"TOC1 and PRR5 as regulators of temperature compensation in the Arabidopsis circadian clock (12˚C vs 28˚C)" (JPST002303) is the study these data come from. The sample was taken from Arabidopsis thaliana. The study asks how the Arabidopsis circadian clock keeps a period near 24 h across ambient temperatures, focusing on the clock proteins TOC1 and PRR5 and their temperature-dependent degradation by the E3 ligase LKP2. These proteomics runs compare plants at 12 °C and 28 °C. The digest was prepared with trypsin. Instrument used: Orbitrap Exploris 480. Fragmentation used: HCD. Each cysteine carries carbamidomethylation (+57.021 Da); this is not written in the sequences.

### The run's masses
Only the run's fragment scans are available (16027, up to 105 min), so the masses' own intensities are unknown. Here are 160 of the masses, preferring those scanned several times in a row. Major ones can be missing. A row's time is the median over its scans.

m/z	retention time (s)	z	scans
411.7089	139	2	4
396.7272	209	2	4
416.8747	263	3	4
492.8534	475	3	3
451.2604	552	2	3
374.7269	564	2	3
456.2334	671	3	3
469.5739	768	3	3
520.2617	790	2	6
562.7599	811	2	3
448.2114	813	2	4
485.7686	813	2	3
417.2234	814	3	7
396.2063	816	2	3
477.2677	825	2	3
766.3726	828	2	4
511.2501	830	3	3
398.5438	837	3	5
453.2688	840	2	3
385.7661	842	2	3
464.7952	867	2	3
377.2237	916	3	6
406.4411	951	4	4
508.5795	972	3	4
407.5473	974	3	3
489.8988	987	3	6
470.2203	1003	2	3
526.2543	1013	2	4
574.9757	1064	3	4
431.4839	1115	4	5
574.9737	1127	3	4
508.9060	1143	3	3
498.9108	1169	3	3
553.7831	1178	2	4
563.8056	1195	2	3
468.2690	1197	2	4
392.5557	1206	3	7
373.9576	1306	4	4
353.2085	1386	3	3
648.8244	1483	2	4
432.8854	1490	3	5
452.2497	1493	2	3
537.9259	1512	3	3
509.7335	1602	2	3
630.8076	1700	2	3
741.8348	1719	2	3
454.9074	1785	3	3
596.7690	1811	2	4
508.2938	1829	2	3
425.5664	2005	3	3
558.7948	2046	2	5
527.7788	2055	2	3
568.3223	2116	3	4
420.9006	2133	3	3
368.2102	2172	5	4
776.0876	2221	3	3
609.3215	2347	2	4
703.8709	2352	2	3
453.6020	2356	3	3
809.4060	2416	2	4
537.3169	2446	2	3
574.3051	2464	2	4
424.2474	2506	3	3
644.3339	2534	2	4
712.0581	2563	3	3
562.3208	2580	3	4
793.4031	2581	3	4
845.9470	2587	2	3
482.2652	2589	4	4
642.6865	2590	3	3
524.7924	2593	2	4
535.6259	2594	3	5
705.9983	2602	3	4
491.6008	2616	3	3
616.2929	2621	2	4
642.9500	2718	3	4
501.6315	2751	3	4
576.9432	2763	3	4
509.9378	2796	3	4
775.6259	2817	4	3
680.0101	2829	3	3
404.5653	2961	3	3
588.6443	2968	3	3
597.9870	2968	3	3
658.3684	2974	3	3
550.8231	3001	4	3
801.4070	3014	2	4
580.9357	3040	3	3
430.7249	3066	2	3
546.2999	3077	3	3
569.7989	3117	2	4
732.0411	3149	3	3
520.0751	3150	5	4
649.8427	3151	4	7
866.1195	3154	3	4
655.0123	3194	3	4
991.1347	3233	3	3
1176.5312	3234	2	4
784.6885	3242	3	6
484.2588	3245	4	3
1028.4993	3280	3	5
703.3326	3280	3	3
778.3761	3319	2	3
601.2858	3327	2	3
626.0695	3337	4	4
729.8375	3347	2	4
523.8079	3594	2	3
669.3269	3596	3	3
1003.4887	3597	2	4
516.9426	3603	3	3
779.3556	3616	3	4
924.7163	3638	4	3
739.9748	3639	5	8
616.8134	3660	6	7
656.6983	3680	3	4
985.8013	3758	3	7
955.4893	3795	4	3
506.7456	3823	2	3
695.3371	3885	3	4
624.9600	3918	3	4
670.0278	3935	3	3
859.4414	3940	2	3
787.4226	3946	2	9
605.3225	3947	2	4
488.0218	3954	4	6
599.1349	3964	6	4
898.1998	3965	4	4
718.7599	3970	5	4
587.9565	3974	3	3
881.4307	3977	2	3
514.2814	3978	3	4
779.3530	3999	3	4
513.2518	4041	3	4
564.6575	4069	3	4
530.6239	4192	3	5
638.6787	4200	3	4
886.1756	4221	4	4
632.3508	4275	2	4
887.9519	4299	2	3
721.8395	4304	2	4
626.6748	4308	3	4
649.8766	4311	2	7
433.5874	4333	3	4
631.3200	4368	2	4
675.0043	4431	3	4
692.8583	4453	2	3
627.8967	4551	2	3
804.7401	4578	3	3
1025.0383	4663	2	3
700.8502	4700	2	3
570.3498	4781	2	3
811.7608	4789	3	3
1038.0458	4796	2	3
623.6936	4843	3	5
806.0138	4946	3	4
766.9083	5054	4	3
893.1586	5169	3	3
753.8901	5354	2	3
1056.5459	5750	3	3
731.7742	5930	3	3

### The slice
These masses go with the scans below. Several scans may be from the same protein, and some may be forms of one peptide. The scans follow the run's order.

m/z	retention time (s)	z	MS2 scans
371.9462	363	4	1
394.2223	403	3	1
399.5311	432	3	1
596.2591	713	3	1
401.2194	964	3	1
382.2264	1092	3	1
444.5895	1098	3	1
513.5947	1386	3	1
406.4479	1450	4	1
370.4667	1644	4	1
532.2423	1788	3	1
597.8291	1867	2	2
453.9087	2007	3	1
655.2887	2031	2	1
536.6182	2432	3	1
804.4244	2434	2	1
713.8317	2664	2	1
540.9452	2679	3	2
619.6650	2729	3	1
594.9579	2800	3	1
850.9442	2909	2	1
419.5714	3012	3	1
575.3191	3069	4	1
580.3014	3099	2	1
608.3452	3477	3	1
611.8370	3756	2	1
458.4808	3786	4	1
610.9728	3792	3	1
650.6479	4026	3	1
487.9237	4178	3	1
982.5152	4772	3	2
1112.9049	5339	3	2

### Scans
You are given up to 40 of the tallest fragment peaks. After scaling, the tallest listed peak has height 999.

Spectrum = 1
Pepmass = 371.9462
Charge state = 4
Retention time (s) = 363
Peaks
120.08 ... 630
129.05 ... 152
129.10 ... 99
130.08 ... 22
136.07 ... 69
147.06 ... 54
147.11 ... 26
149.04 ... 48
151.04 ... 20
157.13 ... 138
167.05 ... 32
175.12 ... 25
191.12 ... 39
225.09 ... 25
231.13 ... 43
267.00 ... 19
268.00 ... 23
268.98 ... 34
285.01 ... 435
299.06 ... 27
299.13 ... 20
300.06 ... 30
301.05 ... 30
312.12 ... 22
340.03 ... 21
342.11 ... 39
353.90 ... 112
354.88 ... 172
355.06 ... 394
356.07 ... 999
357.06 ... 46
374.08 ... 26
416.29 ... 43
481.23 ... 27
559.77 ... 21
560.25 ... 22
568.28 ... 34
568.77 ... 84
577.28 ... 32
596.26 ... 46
Interpretation: FAIQEHNKQQNK
Reliability: 60%
Peak identities: 120.08 [Imm-F] | 130.08 [y(1)-NH3] | 147.11 [y(1)] | 191.12 [a(2)] | 568.28 [y(9)-H2O^2+] | 568.77 [y(9)-NH3^2+] | 577.28 [y(9)^2+]

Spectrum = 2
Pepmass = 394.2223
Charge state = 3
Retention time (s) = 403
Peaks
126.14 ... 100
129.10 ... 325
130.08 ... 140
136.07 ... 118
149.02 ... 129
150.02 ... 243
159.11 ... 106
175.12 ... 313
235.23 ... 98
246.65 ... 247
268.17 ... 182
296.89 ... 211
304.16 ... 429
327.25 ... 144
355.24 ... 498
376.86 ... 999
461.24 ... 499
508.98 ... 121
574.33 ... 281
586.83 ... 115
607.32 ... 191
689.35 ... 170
Interpretation: RVVHDLAQSR
Reliability: 99%
Peak identities: 175.12 [y(1)] | 246.65 [b(4)^2+] | 304.16 [b(5)^2+] | 327.25 [a(3)] | 355.24 [b(3)] | 461.24 [y(4)] | 574.33 [y(5)] | 607.32 [b(5)] | 689.35 [y(6)]

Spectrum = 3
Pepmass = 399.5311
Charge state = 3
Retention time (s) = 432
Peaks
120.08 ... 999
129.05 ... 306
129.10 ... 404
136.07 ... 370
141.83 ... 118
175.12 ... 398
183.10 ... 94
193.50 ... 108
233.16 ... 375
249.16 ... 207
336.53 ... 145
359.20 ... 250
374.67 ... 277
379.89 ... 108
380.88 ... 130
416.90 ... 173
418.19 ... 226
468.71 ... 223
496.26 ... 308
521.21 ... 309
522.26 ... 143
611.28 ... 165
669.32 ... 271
Interpretation: FITSHDHPSR
Reliability: 99%
Peak identities: 120.08 [Imm-F] | 175.12 [y(1)] | 233.16 [a(2)] | 359.20 [y(3)] | 374.67 [y(6)^2+] | 418.19 [y(7)^2+] | 468.71 [y(8)^2+] | 496.26 [y(4)] | 611.28 [y(5)]

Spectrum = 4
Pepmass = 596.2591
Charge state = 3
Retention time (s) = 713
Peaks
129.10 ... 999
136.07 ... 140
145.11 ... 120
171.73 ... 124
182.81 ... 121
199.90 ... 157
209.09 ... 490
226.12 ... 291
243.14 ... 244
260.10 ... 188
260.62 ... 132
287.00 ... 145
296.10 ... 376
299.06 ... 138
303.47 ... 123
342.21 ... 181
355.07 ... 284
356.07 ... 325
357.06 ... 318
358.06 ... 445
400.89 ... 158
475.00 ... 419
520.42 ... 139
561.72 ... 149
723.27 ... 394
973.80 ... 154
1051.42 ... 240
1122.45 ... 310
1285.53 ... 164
Interpretation: NKVCYADCDRPTCK
Reliability: 90%
Peak identities: 129.10 [y(1)-H2O] | 136.07 [Imm-Y] | 226.12 [b(2)-NH3] | 243.14 [b(2)] | 342.21 [b(3)] | 723.27 [y(11)^2+] | 1051.42 [y(8)] | 1122.45 [y(9)]

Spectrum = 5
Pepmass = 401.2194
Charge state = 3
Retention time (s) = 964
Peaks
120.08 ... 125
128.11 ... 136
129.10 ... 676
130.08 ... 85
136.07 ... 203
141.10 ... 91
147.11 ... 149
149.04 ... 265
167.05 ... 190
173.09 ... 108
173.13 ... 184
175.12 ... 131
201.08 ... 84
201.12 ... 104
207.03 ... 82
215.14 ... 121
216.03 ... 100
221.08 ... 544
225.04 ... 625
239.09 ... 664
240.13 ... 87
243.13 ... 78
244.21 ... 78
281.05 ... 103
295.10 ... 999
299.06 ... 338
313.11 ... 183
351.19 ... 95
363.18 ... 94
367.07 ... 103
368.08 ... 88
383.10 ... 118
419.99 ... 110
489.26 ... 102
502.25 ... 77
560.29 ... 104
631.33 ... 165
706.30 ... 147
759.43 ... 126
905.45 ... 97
Interpretation: IEAEKAAAEAAK
Reliability: 90%
Peak identities: 129.10 [y(1)-H2O] | 130.08 [y(1)-NH3] | 147.11 [y(1)] | 201.12 [y(2)-NH3] | 215.14 [a(2)] | 243.13 [b(2)] | 489.26 [y(5)] | 631.33 [y(7)] | 759.43 [y(8)]

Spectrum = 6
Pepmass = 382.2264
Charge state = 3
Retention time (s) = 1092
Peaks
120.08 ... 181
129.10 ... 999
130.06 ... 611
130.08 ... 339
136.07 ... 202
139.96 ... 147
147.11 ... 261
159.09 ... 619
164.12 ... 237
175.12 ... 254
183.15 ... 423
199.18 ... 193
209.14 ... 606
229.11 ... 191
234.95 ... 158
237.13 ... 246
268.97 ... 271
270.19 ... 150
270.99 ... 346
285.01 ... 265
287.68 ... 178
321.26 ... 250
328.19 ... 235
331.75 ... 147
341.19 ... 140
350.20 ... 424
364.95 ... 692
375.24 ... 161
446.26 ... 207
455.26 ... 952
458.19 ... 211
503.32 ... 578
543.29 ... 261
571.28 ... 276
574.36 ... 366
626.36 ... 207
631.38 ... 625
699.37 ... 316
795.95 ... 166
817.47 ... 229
Interpretation: KGAAWGASLRK
Reliability: 99%
Peak identities: 129.10 [y(1)-H2O] | 130.08 [y(1)-NH3] | 147.11 [y(1)] | 159.09 [Imm-W] | 287.68 [y(5)^2+] | 328.19 [b(4)] | 503.32 [y(4)] | 574.36 [y(5)] | 631.38 [y(6)]

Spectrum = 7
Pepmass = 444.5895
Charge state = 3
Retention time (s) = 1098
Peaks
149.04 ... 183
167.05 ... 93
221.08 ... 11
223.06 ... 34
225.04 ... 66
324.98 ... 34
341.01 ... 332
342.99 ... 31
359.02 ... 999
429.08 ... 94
Interpretation: RGPQEPPKLGPR
Reliability: 60%
Peak identities: none

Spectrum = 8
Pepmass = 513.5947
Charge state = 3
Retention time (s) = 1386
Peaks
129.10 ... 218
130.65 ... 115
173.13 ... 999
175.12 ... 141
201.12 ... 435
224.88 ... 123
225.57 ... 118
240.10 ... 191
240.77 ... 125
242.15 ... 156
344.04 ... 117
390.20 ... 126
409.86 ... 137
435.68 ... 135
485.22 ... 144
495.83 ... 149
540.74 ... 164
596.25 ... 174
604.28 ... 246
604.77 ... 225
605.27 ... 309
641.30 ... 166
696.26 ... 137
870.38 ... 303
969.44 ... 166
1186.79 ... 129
Interpretation: SLIQQVNDNHQSR
Reliability: 90%
Peak identities: 173.13 [a(2)] | 175.12 [y(1)] | 201.12 [b(2)] | 242.15 [internal IQ] | 390.20 [y(3)] | 435.68 [y(7)^2+] | 485.22 [y(8)^2+] | 540.74 [y(9)-NH3^2+] | 604.28 [y(10)-H2O^2+] | 604.77 [y(10)-NH3^2+] | 605.27 [y(10)-NH3^2+ 13C] | 641.30 [y(5)] | 870.38 [y(7)] | 969.44 [y(8)]

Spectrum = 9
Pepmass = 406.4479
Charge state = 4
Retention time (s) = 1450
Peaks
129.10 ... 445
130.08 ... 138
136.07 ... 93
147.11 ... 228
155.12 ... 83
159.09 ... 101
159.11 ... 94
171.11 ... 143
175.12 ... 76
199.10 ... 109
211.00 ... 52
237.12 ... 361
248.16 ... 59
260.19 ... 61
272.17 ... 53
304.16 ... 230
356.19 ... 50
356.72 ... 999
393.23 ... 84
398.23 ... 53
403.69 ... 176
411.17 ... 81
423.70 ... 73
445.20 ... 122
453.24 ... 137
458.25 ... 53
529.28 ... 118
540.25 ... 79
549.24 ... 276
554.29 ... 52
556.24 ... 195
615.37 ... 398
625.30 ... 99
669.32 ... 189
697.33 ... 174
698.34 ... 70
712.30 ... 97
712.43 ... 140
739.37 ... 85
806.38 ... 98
Interpretation: SKGGDVSWHIHDER
Reliability: 99%
Peak identities: 159.09 [Imm-W] | 175.12 [y(1)] | 199.10 [b(2)-NH3] | 304.16 [y(2)] | 403.69 [y(6)^2+] | 445.20 [b(5)] | 540.25 [y(8)^2+] | 556.24 [y(4)] | 669.32 [y(5)] | 806.38 [y(6)]

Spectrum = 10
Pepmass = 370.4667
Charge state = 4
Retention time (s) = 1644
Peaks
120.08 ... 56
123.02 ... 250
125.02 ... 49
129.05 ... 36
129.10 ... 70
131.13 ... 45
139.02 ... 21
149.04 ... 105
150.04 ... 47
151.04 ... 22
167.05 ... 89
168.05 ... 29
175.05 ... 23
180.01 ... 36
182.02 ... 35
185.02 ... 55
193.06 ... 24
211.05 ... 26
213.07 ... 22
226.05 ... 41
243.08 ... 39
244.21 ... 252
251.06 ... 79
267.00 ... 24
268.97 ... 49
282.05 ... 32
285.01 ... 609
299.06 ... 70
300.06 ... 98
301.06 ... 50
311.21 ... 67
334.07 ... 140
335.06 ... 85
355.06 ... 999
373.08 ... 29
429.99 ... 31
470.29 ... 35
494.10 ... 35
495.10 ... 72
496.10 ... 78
Interpretation: AKDAGPVERPILGR
Reliability: 60%
Peak identities: 470.29 [y(8)^2+]

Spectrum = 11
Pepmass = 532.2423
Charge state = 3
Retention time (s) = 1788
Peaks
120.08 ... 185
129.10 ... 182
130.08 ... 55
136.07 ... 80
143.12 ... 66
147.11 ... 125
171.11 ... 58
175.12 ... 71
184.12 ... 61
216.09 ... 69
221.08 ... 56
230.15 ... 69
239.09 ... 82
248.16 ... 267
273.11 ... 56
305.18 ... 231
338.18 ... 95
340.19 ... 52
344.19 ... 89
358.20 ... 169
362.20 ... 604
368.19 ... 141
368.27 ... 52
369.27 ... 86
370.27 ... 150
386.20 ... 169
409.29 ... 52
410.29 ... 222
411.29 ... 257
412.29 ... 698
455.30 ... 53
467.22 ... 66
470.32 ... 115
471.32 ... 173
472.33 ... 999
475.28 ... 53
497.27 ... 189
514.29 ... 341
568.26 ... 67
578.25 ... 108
Interpretation: EREYFSNTTEYR
Reliability: 90%
Peak identities: 120.08 [Imm-F] | 136.07 [Imm-Y] | 175.12 [y(1)] | 338.18 [y(2)] | 568.26 [y(4)] | 578.25 [b(4)]

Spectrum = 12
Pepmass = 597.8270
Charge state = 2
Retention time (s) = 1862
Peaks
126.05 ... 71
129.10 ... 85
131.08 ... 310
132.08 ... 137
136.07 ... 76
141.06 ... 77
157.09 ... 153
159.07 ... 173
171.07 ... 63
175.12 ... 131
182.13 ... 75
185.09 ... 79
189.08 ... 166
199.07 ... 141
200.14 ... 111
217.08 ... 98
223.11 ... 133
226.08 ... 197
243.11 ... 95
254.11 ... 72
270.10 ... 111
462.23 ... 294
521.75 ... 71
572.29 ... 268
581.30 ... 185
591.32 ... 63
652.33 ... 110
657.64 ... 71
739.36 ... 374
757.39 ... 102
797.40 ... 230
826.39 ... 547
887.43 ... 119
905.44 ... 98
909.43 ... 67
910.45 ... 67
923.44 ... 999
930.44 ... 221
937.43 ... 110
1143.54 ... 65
Interpretation: QVGLPQPQAEK
Reliability: 60%
Peak identities: 129.10 [y(1)-H2O] | 200.14 [a(2)] | 572.29 [y(5)] | 797.40 [y(7)]

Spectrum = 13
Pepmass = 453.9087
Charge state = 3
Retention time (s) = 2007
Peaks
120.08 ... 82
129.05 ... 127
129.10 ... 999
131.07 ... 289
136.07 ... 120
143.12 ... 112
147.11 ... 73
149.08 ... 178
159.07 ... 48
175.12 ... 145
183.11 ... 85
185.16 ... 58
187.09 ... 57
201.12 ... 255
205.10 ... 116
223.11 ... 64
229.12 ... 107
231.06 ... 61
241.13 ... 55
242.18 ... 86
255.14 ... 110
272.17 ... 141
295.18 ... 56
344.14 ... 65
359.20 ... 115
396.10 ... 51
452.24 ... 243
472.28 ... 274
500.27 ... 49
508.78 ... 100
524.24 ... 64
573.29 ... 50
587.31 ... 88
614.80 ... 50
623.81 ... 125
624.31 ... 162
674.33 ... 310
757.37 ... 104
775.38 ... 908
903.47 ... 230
Interpretation: IDDIKTSDLSPR
Reliability: 99%
Peak identities: 175.12 [y(1)] | 201.12 [a(2)] | 229.12 [b(2)] | 231.06 [internal DD] | 242.18 [internal IK] | 255.14 [y(2)-NH3] | 272.17 [y(2)] | 344.14 [b(3)] | 359.20 [y(3)] | 452.24 [y(8)^2+] | 472.28 [y(4)] | 500.27 [y(9)-NH3^2+] | 508.78 [y(9)^2+] | 587.31 [y(5)] | 614.80 [y(11)-H2O^2+] | 623.81 [y(11)^2+] | 624.31 [y(11)^2+ 13C] | 674.33 [y(6)] | 757.37 [y(7)-H2O] | 775.38 [y(7)] | 903.47 [y(8)]

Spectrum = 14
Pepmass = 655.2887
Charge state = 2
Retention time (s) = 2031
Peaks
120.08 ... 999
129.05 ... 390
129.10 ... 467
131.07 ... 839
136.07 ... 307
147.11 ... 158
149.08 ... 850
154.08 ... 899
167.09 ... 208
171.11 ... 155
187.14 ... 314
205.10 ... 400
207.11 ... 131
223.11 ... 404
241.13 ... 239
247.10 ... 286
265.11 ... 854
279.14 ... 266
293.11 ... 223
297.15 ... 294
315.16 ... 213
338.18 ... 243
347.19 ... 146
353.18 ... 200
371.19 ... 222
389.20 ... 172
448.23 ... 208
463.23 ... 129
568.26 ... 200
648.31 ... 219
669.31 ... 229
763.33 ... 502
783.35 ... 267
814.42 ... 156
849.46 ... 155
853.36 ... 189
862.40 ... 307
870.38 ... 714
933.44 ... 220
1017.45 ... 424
Against scan 11, this peptide measures about 285.14 Da lighter. Recurring here: that scan's y(2) and y(4). Moved by the same mass: scan 11's b(4) to 293.11 (b(2) here).
Interpretation: EYFSNTTEYR
Reliability: 99%
Peak identities: 120.08 [Imm-F] | 136.07 [Imm-Y] | 265.11 [a(2)] | 293.11 [b(2)] | 338.18 [y(2)] | 568.26 [y(4)] | 669.31 [y(5)] | 783.35 [y(6)] | 853.36 [y(7)-NH3] | 870.38 [y(7)] | 1017.45 [y(8)]

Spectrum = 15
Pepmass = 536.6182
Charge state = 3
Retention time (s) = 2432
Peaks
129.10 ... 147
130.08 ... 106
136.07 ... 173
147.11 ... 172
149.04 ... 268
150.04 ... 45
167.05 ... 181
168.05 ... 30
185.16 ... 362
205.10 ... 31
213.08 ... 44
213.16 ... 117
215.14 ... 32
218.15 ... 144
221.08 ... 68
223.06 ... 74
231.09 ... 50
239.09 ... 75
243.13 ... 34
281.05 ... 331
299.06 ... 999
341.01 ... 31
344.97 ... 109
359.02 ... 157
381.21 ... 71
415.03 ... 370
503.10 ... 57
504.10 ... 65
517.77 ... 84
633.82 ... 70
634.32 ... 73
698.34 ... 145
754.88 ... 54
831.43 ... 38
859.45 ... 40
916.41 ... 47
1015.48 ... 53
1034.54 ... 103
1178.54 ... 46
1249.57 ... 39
Interpretation: VLETMPTRAEVYAK
Reliability: 99%
Peak identities: 129.10 [y(1)-H2O] | 130.08 [y(1)-NH3] | 136.07 [Imm-Y] | 147.11 [y(1)] | 185.16 [a(2)] | 213.16 [b(2)] | 218.15 [y(2)] | 381.21 [y(3)] | 517.77 [y(9)^2+] | 633.82 [y(11)^2+] | 634.32 [y(11)^2+ 13C] | 698.34 [y(12)^2+] | 754.88 [y(13)^2+] | 1034.54 [y(9)]

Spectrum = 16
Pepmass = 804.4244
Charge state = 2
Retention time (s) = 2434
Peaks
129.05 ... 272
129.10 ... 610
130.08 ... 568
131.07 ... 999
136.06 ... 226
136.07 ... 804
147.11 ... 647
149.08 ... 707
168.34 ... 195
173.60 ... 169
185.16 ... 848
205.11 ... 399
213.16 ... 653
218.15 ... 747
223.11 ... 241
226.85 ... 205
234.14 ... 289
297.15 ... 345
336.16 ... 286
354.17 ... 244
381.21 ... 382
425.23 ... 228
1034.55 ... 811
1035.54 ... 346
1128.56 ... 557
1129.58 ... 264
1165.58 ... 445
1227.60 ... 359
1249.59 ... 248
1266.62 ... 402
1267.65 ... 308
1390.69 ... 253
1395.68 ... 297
Same neutral mass as scan 15, in a different charge state and at about the same time. Recurring here: scan 15's b(2), y(1), y(2), y(3) and y(9).
Interpretation: VLETMPTRAEVYAK
Reliability: 90%
Peak identities: 129.10 [y(1)-H2O] | 130.08 [y(1)-NH3] | 136.07 [Imm-Y] | 147.11 [y(1)] | 185.16 [a(2)] | 213.16 [b(2)] | 218.15 [y(2)] | 381.21 [y(3)] | 425.23 [b(4)-H2O] | 1034.55 [y(9)] | 1128.56 [b(10)] | 1165.58 [y(10)] | 1266.62 [y(11)] | 1390.69 [b(12)] | 1395.68 [y(12)]

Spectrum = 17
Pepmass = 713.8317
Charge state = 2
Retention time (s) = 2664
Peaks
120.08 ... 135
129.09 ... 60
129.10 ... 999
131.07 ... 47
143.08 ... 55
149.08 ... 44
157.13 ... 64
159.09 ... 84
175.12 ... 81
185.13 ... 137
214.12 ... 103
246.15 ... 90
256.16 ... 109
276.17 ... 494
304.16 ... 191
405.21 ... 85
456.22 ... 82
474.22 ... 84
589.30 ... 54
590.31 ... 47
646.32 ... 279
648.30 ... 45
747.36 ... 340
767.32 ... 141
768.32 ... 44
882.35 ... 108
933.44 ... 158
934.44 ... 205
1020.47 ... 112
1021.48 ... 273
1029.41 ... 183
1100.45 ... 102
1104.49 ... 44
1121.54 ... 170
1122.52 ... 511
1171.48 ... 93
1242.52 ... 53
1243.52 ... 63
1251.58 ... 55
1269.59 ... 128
Interpretation: IAAAAFDYENDAR
Reliability: 99%
Peak identities: 120.08 [Imm-F] | 157.13 [a(2)] | 175.12 [y(1)] | 185.13 [b(2)] | 214.12 [internal AAA] | 246.15 [y(2)] | 256.16 [b(3)] | 767.32 [y(6)] | 882.35 [y(7)] | 1029.41 [y(8)] | 1100.45 [y(9)] | 1171.48 [y(10)] | 1242.52 [y(11)] | 1243.52 [y(11) 13C]

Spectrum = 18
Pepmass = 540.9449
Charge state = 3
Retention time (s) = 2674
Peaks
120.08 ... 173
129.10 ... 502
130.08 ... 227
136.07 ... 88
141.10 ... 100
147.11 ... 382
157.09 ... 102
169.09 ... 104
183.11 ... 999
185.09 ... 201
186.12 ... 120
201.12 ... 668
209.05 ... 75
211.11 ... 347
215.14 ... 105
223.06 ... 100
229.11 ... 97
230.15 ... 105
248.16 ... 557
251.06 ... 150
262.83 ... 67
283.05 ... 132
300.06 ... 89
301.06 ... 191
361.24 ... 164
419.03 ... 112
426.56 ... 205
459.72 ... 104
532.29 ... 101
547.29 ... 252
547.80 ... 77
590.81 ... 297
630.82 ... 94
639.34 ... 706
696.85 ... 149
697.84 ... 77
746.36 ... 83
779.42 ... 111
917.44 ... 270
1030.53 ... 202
Interpretation: EVDPSGDRTFGVLTK
Reliability: 90%
Peak identities: 120.08 [Imm-F] | 129.10 [y(1)-H2O] | 130.08 [y(1)-NH3] | 147.11 [y(1)] | 157.09 [internal GV] | 185.09 [internal PS] | 201.12 [a(2)] | 211.11 [b(2)-H2O] | 215.14 [internal LT] | 229.11 [b(2)] | 230.15 [y(2)-H2O] | 248.16 [y(2)] | 361.24 [y(3)] | 426.56 [y(12)^3+] | 547.29 [y(10)^2+] | 590.81 [y(11)^2+] | 630.82 [y(12)-NH3^2+] | 639.34 [y(12)^2+] | 696.85 [y(13)^2+]

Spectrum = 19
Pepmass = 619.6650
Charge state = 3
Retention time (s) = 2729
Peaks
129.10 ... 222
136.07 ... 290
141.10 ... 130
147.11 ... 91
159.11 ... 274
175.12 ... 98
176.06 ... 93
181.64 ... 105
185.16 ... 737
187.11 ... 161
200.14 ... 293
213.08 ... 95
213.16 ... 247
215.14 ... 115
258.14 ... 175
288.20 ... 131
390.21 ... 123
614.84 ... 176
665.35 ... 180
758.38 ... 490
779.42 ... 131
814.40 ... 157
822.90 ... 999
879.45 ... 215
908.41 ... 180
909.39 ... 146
Interpretation: VLEGETGEIQQTIQRR
Reliability: 90%
Peak identities: 175.12 [y(1)] | 185.16 [a(2)] | 213.16 [b(2)] | 215.14 [internal TI] | 614.84 [y(10)^2+] | 665.35 [y(11)^2+] | 758.38 [y(13)^2+] | 822.90 [y(14)^2+] | 879.45 [y(15)^2+]

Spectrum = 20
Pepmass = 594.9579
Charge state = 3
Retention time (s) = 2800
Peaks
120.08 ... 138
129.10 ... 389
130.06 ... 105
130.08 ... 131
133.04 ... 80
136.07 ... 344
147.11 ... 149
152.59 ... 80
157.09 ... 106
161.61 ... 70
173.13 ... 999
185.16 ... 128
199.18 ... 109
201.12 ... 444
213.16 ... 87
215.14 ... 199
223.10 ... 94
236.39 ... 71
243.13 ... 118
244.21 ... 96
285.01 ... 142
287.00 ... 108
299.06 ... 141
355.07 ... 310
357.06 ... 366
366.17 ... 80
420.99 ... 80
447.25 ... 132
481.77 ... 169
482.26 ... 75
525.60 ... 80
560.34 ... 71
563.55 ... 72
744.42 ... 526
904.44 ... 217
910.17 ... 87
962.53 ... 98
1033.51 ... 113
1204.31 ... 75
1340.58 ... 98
Interpretation: SLLEGSYECPSLGKDK
Reliability: 90%
Peak identities: 129.10 [y(1)-H2O] | 130.08 [y(1)-NH3] | 133.04 [Imm-C(cam)] | 136.07 [Imm-Y] | 147.11 [y(1)] | 173.13 [a(2)] | 201.12 [b(2)] | 215.14 [internal LE-CO] | 243.13 [internal LE] | 447.25 [y(4)] | 482.26 [b(5)-H2O] | 560.34 [y(5)] | 744.42 [y(7)] | 904.44 [y(8)] | 1340.58 [y(12)]

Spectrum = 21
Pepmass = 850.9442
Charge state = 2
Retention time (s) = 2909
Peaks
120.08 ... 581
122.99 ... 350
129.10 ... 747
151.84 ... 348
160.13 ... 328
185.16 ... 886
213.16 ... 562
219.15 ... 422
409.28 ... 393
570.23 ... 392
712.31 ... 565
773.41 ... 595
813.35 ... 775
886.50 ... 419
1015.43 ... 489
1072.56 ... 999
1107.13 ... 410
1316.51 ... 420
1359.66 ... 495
Interpretation: VLEGETGEIQQTIQR
Reliability: 90%
Peak identities: 185.16 [a(2)] | 213.16 [b(2)] | 773.41 [y(6)] | 886.50 [y(7)] | 1072.56 [y(9)] | 1359.66 [y(12)]

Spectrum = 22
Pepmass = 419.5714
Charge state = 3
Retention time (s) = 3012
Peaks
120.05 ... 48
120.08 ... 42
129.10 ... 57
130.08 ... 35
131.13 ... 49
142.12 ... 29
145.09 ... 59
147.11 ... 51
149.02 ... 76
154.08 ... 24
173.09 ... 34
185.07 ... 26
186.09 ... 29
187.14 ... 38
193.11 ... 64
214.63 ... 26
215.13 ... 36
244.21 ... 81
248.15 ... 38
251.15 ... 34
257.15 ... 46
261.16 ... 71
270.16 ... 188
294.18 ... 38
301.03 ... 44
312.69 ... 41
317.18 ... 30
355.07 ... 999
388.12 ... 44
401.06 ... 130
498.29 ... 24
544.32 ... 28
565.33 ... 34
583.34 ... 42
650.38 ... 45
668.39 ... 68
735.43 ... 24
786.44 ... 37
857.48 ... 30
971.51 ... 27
Interpretation: LTANAEIHLFK
Reliability: 90%
Peak identities: 120.08 [Imm-F] | 129.10 [y(1)-H2O] | 130.08 [y(1)-NH3] | 147.11 [y(1)] | 187.14 [a(2)] | 215.13 [b(2)] | 294.18 [y(2)] | 544.32 [y(4)] | 786.44 [y(6)] | 857.48 [y(7)] | 971.51 [y(8)]

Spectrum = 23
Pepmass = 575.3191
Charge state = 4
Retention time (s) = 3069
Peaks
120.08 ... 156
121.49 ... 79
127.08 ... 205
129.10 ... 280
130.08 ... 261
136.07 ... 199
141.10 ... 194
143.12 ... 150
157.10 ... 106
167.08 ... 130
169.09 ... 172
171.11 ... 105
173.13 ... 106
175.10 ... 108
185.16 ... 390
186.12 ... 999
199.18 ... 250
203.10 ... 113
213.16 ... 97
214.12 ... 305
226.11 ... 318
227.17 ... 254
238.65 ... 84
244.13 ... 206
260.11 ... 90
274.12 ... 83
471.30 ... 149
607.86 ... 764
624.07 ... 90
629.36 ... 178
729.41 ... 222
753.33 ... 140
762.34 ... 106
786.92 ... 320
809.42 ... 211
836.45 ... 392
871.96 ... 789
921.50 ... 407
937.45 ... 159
Interpretation: NVGSVVAVDQDPKTRYPVVVR
Reliability: 90%
Peak identities: 129.10 [internal VG-CO] | 136.07 [Imm-Y] | 143.12 [internal VA-CO] | 157.10 [internal VG] | 171.11 [internal VA] | 186.12 [a(2)] | 214.12 [b(2)] | 226.11 [internal VGS-H2O] | 244.13 [internal VGS] | 607.86 [y(10)^2+] | 729.41 [y(12)^2+] | 786.92 [y(13)^2+] | 836.45 [y(14)^2+] | 871.96 [y(15)^2+] | 921.50 [y(16)^2+]

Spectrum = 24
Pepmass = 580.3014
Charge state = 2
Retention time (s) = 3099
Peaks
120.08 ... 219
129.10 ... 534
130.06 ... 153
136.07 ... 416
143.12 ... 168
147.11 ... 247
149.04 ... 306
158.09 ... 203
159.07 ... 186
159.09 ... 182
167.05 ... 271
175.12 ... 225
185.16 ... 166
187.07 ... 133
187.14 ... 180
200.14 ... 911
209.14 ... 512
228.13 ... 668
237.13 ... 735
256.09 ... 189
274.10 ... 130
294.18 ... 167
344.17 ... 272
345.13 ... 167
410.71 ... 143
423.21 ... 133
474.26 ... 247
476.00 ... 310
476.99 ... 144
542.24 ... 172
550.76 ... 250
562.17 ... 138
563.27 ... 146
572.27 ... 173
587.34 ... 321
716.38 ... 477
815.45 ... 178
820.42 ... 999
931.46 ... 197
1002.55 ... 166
Interpretation: GTDAVEILEGR
Reliability: 99%
Peak identities: 158.09 [y(1)-NH3] | 159.07 [b(2)] | 175.12 [y(1)] | 256.09 [b(3)-H2O] | 274.10 [b(3)] | 294.18 [y(5)^2+] | 345.13 [b(4)] | 474.26 [y(4)] | 587.34 [y(5)] | 716.38 [y(6)] | 815.45 [y(7)]

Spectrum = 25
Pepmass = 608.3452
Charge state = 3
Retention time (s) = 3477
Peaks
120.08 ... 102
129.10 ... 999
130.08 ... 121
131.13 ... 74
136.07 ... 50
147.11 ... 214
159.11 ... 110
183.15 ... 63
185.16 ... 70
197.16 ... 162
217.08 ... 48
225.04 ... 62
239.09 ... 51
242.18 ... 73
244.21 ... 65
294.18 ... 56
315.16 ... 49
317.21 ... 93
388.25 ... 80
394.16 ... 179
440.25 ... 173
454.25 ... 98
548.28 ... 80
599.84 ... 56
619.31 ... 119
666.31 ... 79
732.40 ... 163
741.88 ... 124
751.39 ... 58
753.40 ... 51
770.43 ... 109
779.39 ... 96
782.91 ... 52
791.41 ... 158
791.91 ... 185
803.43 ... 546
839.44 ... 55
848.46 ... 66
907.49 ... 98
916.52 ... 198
Interpretation: KIVSLDNHIALACAGLK
Reliability: 99%
Peak identities: 129.10 [y(1)-H2O] | 130.08 [y(1)-NH3] | 147.11 [y(1)] | 159.11 [y(3)^2+] | 242.18 [b(2)] | 317.21 [y(3)] | 388.25 [y(4)] | 454.25 [b(8)^2+] | 548.28 [y(5)] | 619.31 [y(6)] | 732.40 [y(7)] | 741.88 [y(14)^2+] | 753.40 [b(7)-NH3] | 770.43 [b(7)] | 782.91 [y(15)-NH3^2+] | 791.41 [y(15)^2+] | 791.91 [y(15)^2+ 13C] | 803.43 [y(8)] | 839.44 [y(16)-NH3^2+] | 907.49 [b(8)] | 916.52 [y(9)]

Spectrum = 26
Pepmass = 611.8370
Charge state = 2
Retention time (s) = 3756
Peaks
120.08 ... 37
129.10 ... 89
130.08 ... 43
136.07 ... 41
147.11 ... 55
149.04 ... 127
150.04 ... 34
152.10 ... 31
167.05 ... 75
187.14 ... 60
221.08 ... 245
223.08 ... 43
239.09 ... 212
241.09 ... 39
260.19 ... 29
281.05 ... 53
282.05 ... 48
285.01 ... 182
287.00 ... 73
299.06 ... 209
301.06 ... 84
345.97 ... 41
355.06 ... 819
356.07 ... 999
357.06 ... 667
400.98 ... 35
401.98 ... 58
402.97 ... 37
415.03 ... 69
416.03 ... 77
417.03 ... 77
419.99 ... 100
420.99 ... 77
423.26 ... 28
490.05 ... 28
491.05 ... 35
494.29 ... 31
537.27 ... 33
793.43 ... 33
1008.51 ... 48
Interpretation: LTTNDALAYLK
Reliability: 90%
Peak identities: 130.08 [y(1)-NH3] | 136.07 [Imm-Y] | 147.11 [y(1)] | 187.14 [a(2)] | 260.19 [y(2)] | 423.26 [y(3)] | 793.43 [y(7)]

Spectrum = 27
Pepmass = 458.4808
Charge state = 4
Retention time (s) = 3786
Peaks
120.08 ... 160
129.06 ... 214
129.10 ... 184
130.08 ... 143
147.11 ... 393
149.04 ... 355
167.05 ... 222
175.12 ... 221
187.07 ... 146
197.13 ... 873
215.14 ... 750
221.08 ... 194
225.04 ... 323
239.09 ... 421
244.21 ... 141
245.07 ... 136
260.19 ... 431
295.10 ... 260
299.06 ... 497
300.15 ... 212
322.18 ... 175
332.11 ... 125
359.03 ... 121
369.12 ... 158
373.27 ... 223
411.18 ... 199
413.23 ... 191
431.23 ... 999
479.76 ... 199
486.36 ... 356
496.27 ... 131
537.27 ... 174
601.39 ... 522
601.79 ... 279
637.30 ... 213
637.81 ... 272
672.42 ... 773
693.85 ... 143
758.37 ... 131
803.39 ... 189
Interpretation: LSDELAEDLFREHTR
Reliability: 90%
Peak identities: 120.08 [Imm-F] | 175.12 [y(1)] | 413.23 [y(3)] | 479.76 [y(7)^2+] | 537.27 [y(8)^2+] | 601.79 [y(9)^2+] | 637.30 [y(10)^2+] | 637.81 [y(10)^2+ 13C] | 693.85 [y(11)^2+] | 758.37 [b(7)]

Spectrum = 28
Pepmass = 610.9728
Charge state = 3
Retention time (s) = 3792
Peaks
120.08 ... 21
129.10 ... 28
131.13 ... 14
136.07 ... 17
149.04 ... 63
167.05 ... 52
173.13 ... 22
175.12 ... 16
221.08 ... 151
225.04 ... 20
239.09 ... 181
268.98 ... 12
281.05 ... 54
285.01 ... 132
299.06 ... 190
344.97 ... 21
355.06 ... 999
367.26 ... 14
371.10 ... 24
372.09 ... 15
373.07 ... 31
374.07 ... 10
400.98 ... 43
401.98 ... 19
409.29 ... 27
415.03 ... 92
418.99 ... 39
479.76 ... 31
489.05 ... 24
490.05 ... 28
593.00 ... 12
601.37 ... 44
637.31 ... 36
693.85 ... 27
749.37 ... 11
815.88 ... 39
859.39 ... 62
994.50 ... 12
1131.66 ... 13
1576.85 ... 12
The same neutral mass as scan 27, in a different charge state and at about the same time. The peaks in common include that scan's y(1), y(7)^2+, y(10)^2+ and y(11)^2+.
Interpretation: LSDELAEDLFREHTR
Reliability: 90%
Peak identities: 120.08 [Imm-F] | 173.13 [a(2)] | 175.12 [y(1)] | 479.76 [y(7)^2+] | 637.31 [y(10)^2+] | 693.85 [y(11)^2+] | 749.37 [y(12)-H2O^2+] | 815.88 [y(13)^2+] | 859.39 [y(14)^2+]

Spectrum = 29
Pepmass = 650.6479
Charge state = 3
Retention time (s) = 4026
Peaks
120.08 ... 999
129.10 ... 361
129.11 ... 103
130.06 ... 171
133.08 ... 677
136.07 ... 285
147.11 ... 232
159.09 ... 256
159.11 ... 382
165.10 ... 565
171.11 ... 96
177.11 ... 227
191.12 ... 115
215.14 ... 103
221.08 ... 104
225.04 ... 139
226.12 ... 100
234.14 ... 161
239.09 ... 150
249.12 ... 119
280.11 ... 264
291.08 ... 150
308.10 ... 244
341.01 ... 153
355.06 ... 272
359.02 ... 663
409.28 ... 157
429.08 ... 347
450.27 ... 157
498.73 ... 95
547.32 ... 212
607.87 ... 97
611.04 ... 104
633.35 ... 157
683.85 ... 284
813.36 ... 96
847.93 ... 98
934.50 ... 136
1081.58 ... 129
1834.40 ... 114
Interpretation: FCFEPTSFTVKADSVSK
Reliability: 90%
Peak identities: 120.08 [Imm-F] | 147.11 [y(1)] | 234.14 [y(2)] | 280.11 [a(2)] | 308.10 [b(2)] | 1081.58 [y(10)]

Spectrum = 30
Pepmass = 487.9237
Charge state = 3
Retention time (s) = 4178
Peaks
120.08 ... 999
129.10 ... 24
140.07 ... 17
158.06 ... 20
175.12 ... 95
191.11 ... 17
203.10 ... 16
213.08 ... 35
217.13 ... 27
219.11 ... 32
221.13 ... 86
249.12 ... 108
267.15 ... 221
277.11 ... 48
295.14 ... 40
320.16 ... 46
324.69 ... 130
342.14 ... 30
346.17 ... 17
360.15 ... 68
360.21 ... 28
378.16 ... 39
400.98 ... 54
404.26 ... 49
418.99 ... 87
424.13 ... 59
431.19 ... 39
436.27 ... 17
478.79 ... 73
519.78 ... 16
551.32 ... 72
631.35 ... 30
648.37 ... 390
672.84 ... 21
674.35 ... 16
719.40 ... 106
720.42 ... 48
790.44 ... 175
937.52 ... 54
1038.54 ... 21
Interpretation: FFETFAAPFTKR
Reliability: 99%
Peak identities: 120.08 [Imm-F] | 175.12 [y(1)] | 191.11 [internal FA-CO] | 219.11 [internal FA] | 221.13 [internal TF-CO] | 249.12 [internal TF] | 267.15 [a(2)] | 277.11 [internal FE] | 295.14 [b(2)] | 320.16 [internal TFA] | 324.69 [y(5)^2+] | 346.17 [internal PFT] | 360.15 [internal FET-H2O] | 360.21 [y(6)^2+] | 378.16 [internal FET] | 404.26 [y(3)] | 519.78 [y(9)^2+] | 551.32 [y(4)] | 631.35 [y(5)-NH3] | 648.37 [y(5)] | 719.40 [y(6)] | 790.44 [y(7)] | 937.52 [y(8)]

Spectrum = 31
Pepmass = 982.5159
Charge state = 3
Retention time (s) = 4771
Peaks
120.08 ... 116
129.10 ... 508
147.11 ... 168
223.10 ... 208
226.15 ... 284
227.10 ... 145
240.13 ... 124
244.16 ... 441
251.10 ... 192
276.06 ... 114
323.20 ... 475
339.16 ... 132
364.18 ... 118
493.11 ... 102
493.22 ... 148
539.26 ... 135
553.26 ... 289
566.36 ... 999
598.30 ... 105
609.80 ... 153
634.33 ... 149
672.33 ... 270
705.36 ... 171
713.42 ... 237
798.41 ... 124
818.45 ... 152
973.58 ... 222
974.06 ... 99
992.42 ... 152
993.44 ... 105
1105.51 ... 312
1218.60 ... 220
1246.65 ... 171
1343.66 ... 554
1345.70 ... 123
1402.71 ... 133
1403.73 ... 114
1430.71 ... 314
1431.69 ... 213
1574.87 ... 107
Interpretation: SYIEKPNCIILAISPANQDLATSDAIK
Reliability: 90%
Peak identities: 129.10 [y(1)-H2O] | 147.11 [y(1)] | 223.10 [a(2)] | 251.10 [b(2)] | 364.18 [b(3)] | 493.22 [b(4)] | 553.26 [b(9)^2+] | 598.30 [internal PNCII] | 609.80 [b(10)^2+] | 634.33 [y(6)] | 672.33 [y(13)^2+] | 705.36 [y(7)] | 818.45 [y(8)] | 992.42 [b(8)] | 1105.51 [b(9)] | 1218.60 [b(10)] | 1343.66 [y(13)] | 1402.71 [b(12)] | 1430.71 [y(14)]

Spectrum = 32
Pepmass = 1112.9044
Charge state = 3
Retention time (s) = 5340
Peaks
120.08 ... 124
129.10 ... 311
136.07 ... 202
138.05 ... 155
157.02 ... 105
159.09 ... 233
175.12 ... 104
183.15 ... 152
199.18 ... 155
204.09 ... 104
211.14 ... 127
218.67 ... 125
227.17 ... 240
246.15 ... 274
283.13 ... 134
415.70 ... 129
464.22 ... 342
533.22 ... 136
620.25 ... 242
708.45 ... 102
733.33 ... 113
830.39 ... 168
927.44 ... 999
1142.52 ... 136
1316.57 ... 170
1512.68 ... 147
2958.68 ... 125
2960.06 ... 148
Interpretation: ILIPNASVLSLSQLQCSPVSSSQPPLSGDDAR
Reliability: 60%
Peak identities: 175.12 [y(1)] | 183.15 [internal IP-CO] | 199.18 [a(2)] | 211.14 [internal IP] | 227.17 [b(2)] | 246.15 [y(2)] | 283.13 [internal PNA] | 415.70 [y(8)^2+] | 464.22 [y(9)^2+] | 533.22 [y(5)] | 620.25 [y(6)] | 733.33 [y(7)] | 830.39 [y(8)] | 927.44 [y(9)] | 1142.52 [y(11)] | 1316.57 [y(13)] | 1512.68 [y(15)]

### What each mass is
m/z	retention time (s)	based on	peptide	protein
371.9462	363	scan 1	FAIQEHNKQQNK (uncertain)	CYS3, if the peptide is right
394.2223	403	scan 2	RVVHDLAQSR	TIC110
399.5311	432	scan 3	FITSHDHPSR	T18B22.90
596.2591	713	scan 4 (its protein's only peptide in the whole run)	NKVCYADCDRPTCK	MDK4.20 (rests on one peptide)
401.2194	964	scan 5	IEAEKAAAEAAK	PAD2 (or a close relative)
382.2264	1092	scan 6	KGAAWGASLRK	EIF(ISO)4E
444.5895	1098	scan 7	RGPQEPPKLGPR (uncertain)	PSAH1 (or a close relative), if the peptide is right
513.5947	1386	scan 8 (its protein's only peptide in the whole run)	SLIQQVNDNHQSR	ELF4 (rests on one peptide)
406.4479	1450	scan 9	SKGGDVSWHIHDER	GDCST
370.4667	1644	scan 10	AKDAGPVERPILGR (uncertain)	YchF1, if the peptide is right
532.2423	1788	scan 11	EREYFSNTTEYR	DRP1A
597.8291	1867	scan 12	QVGLPQPQAEK (uncertain)	TIC110, if the peptide is right
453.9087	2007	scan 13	IDDIKTSDLSPR	ATP1
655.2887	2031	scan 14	EYFSNTTEYR	DRP1A
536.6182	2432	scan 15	VLETMPTRAEVYAK	RPL10
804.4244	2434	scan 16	VLETMPTRAEVYAK	RPL10
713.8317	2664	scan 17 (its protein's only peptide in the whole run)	IAAAAFDYENDAR	AT3g02420/F16B3_5 (Q9M898) (rests on one peptide)
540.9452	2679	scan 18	EVDPSGDRTFGVLTK	DRP1A
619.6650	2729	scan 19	VLEGETGEIQQTIQRR	At5g18400
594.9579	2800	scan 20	SLLEGSYECPSLGKDK	Uncharacterized protein (A0A178W6H9)
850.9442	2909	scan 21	VLEGETGEIQQTIQR	At5g18400
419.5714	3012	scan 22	LTANAEIHLFK	EIF(ISO)4E
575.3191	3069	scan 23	NVGSVVAVDQDPKTRYPVVVR	PSAE1 (or a close relative)
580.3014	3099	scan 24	GTDAVEILEGR	DRP1A
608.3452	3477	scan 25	KIVSLDNHIALACAGLK	PAD2 (or a close relative)
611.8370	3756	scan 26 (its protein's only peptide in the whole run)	LTTNDALAYLK	SNL3 (or a close relative) (rests on one peptide)
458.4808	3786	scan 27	LSDELAEDLFREHTR	TIC110
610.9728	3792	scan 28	LSDELAEDLFREHTR	TIC110
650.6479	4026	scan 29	FCFEPTSFTVKADSVSK	PSBO1 (or a close relative)
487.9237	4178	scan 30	FFETFAAPFTKR	PSAH1 (or a close relative)
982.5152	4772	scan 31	SYIEKPNCIILAISPANQDLATSDAIK	DRP1A
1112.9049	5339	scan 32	ILIPNASVLSLSQLQCSPVSSSQPPLSGDDAR (uncertain)	ATP1, if the peptide is right

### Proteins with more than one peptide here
- Scans 2, 27 and 28: 2 peptides of Protein TIC110, chloroplastic (TIC110, Q8LPR9). These scans cover residues 333-347 and 905-914 of its 1016 residues. Scan 12 may belong here too.
- Scans 5 and 25: 2 peptides of Proteasome subunit alpha type-7-B (PAD2, O24616). These scans cover residues 62-78 and 232-243 of its 250 residues. Each could also come from a close relative.
- Scans 6 and 22: 2 peptides of Eukaryotic translation initiation factor isoform 4E (EIF(ISO)4E, O04663). These scans cover residues 42-52 and 75-85 of its 198 residues.
- Scans 11, 14, 18, 24 and 31: 5 peptides of Phragmoplastin DRP1A (DRP1A, P42697). These scans cover residues 168-194, 198-212, 219-229 and 261-272 of its 610 residues.
- Scans 19 and 21: 2 peptides of Anamorsin homolog (At5g18400, Q8L7Z3). These scans cover residues 96-111 of its 272 residues.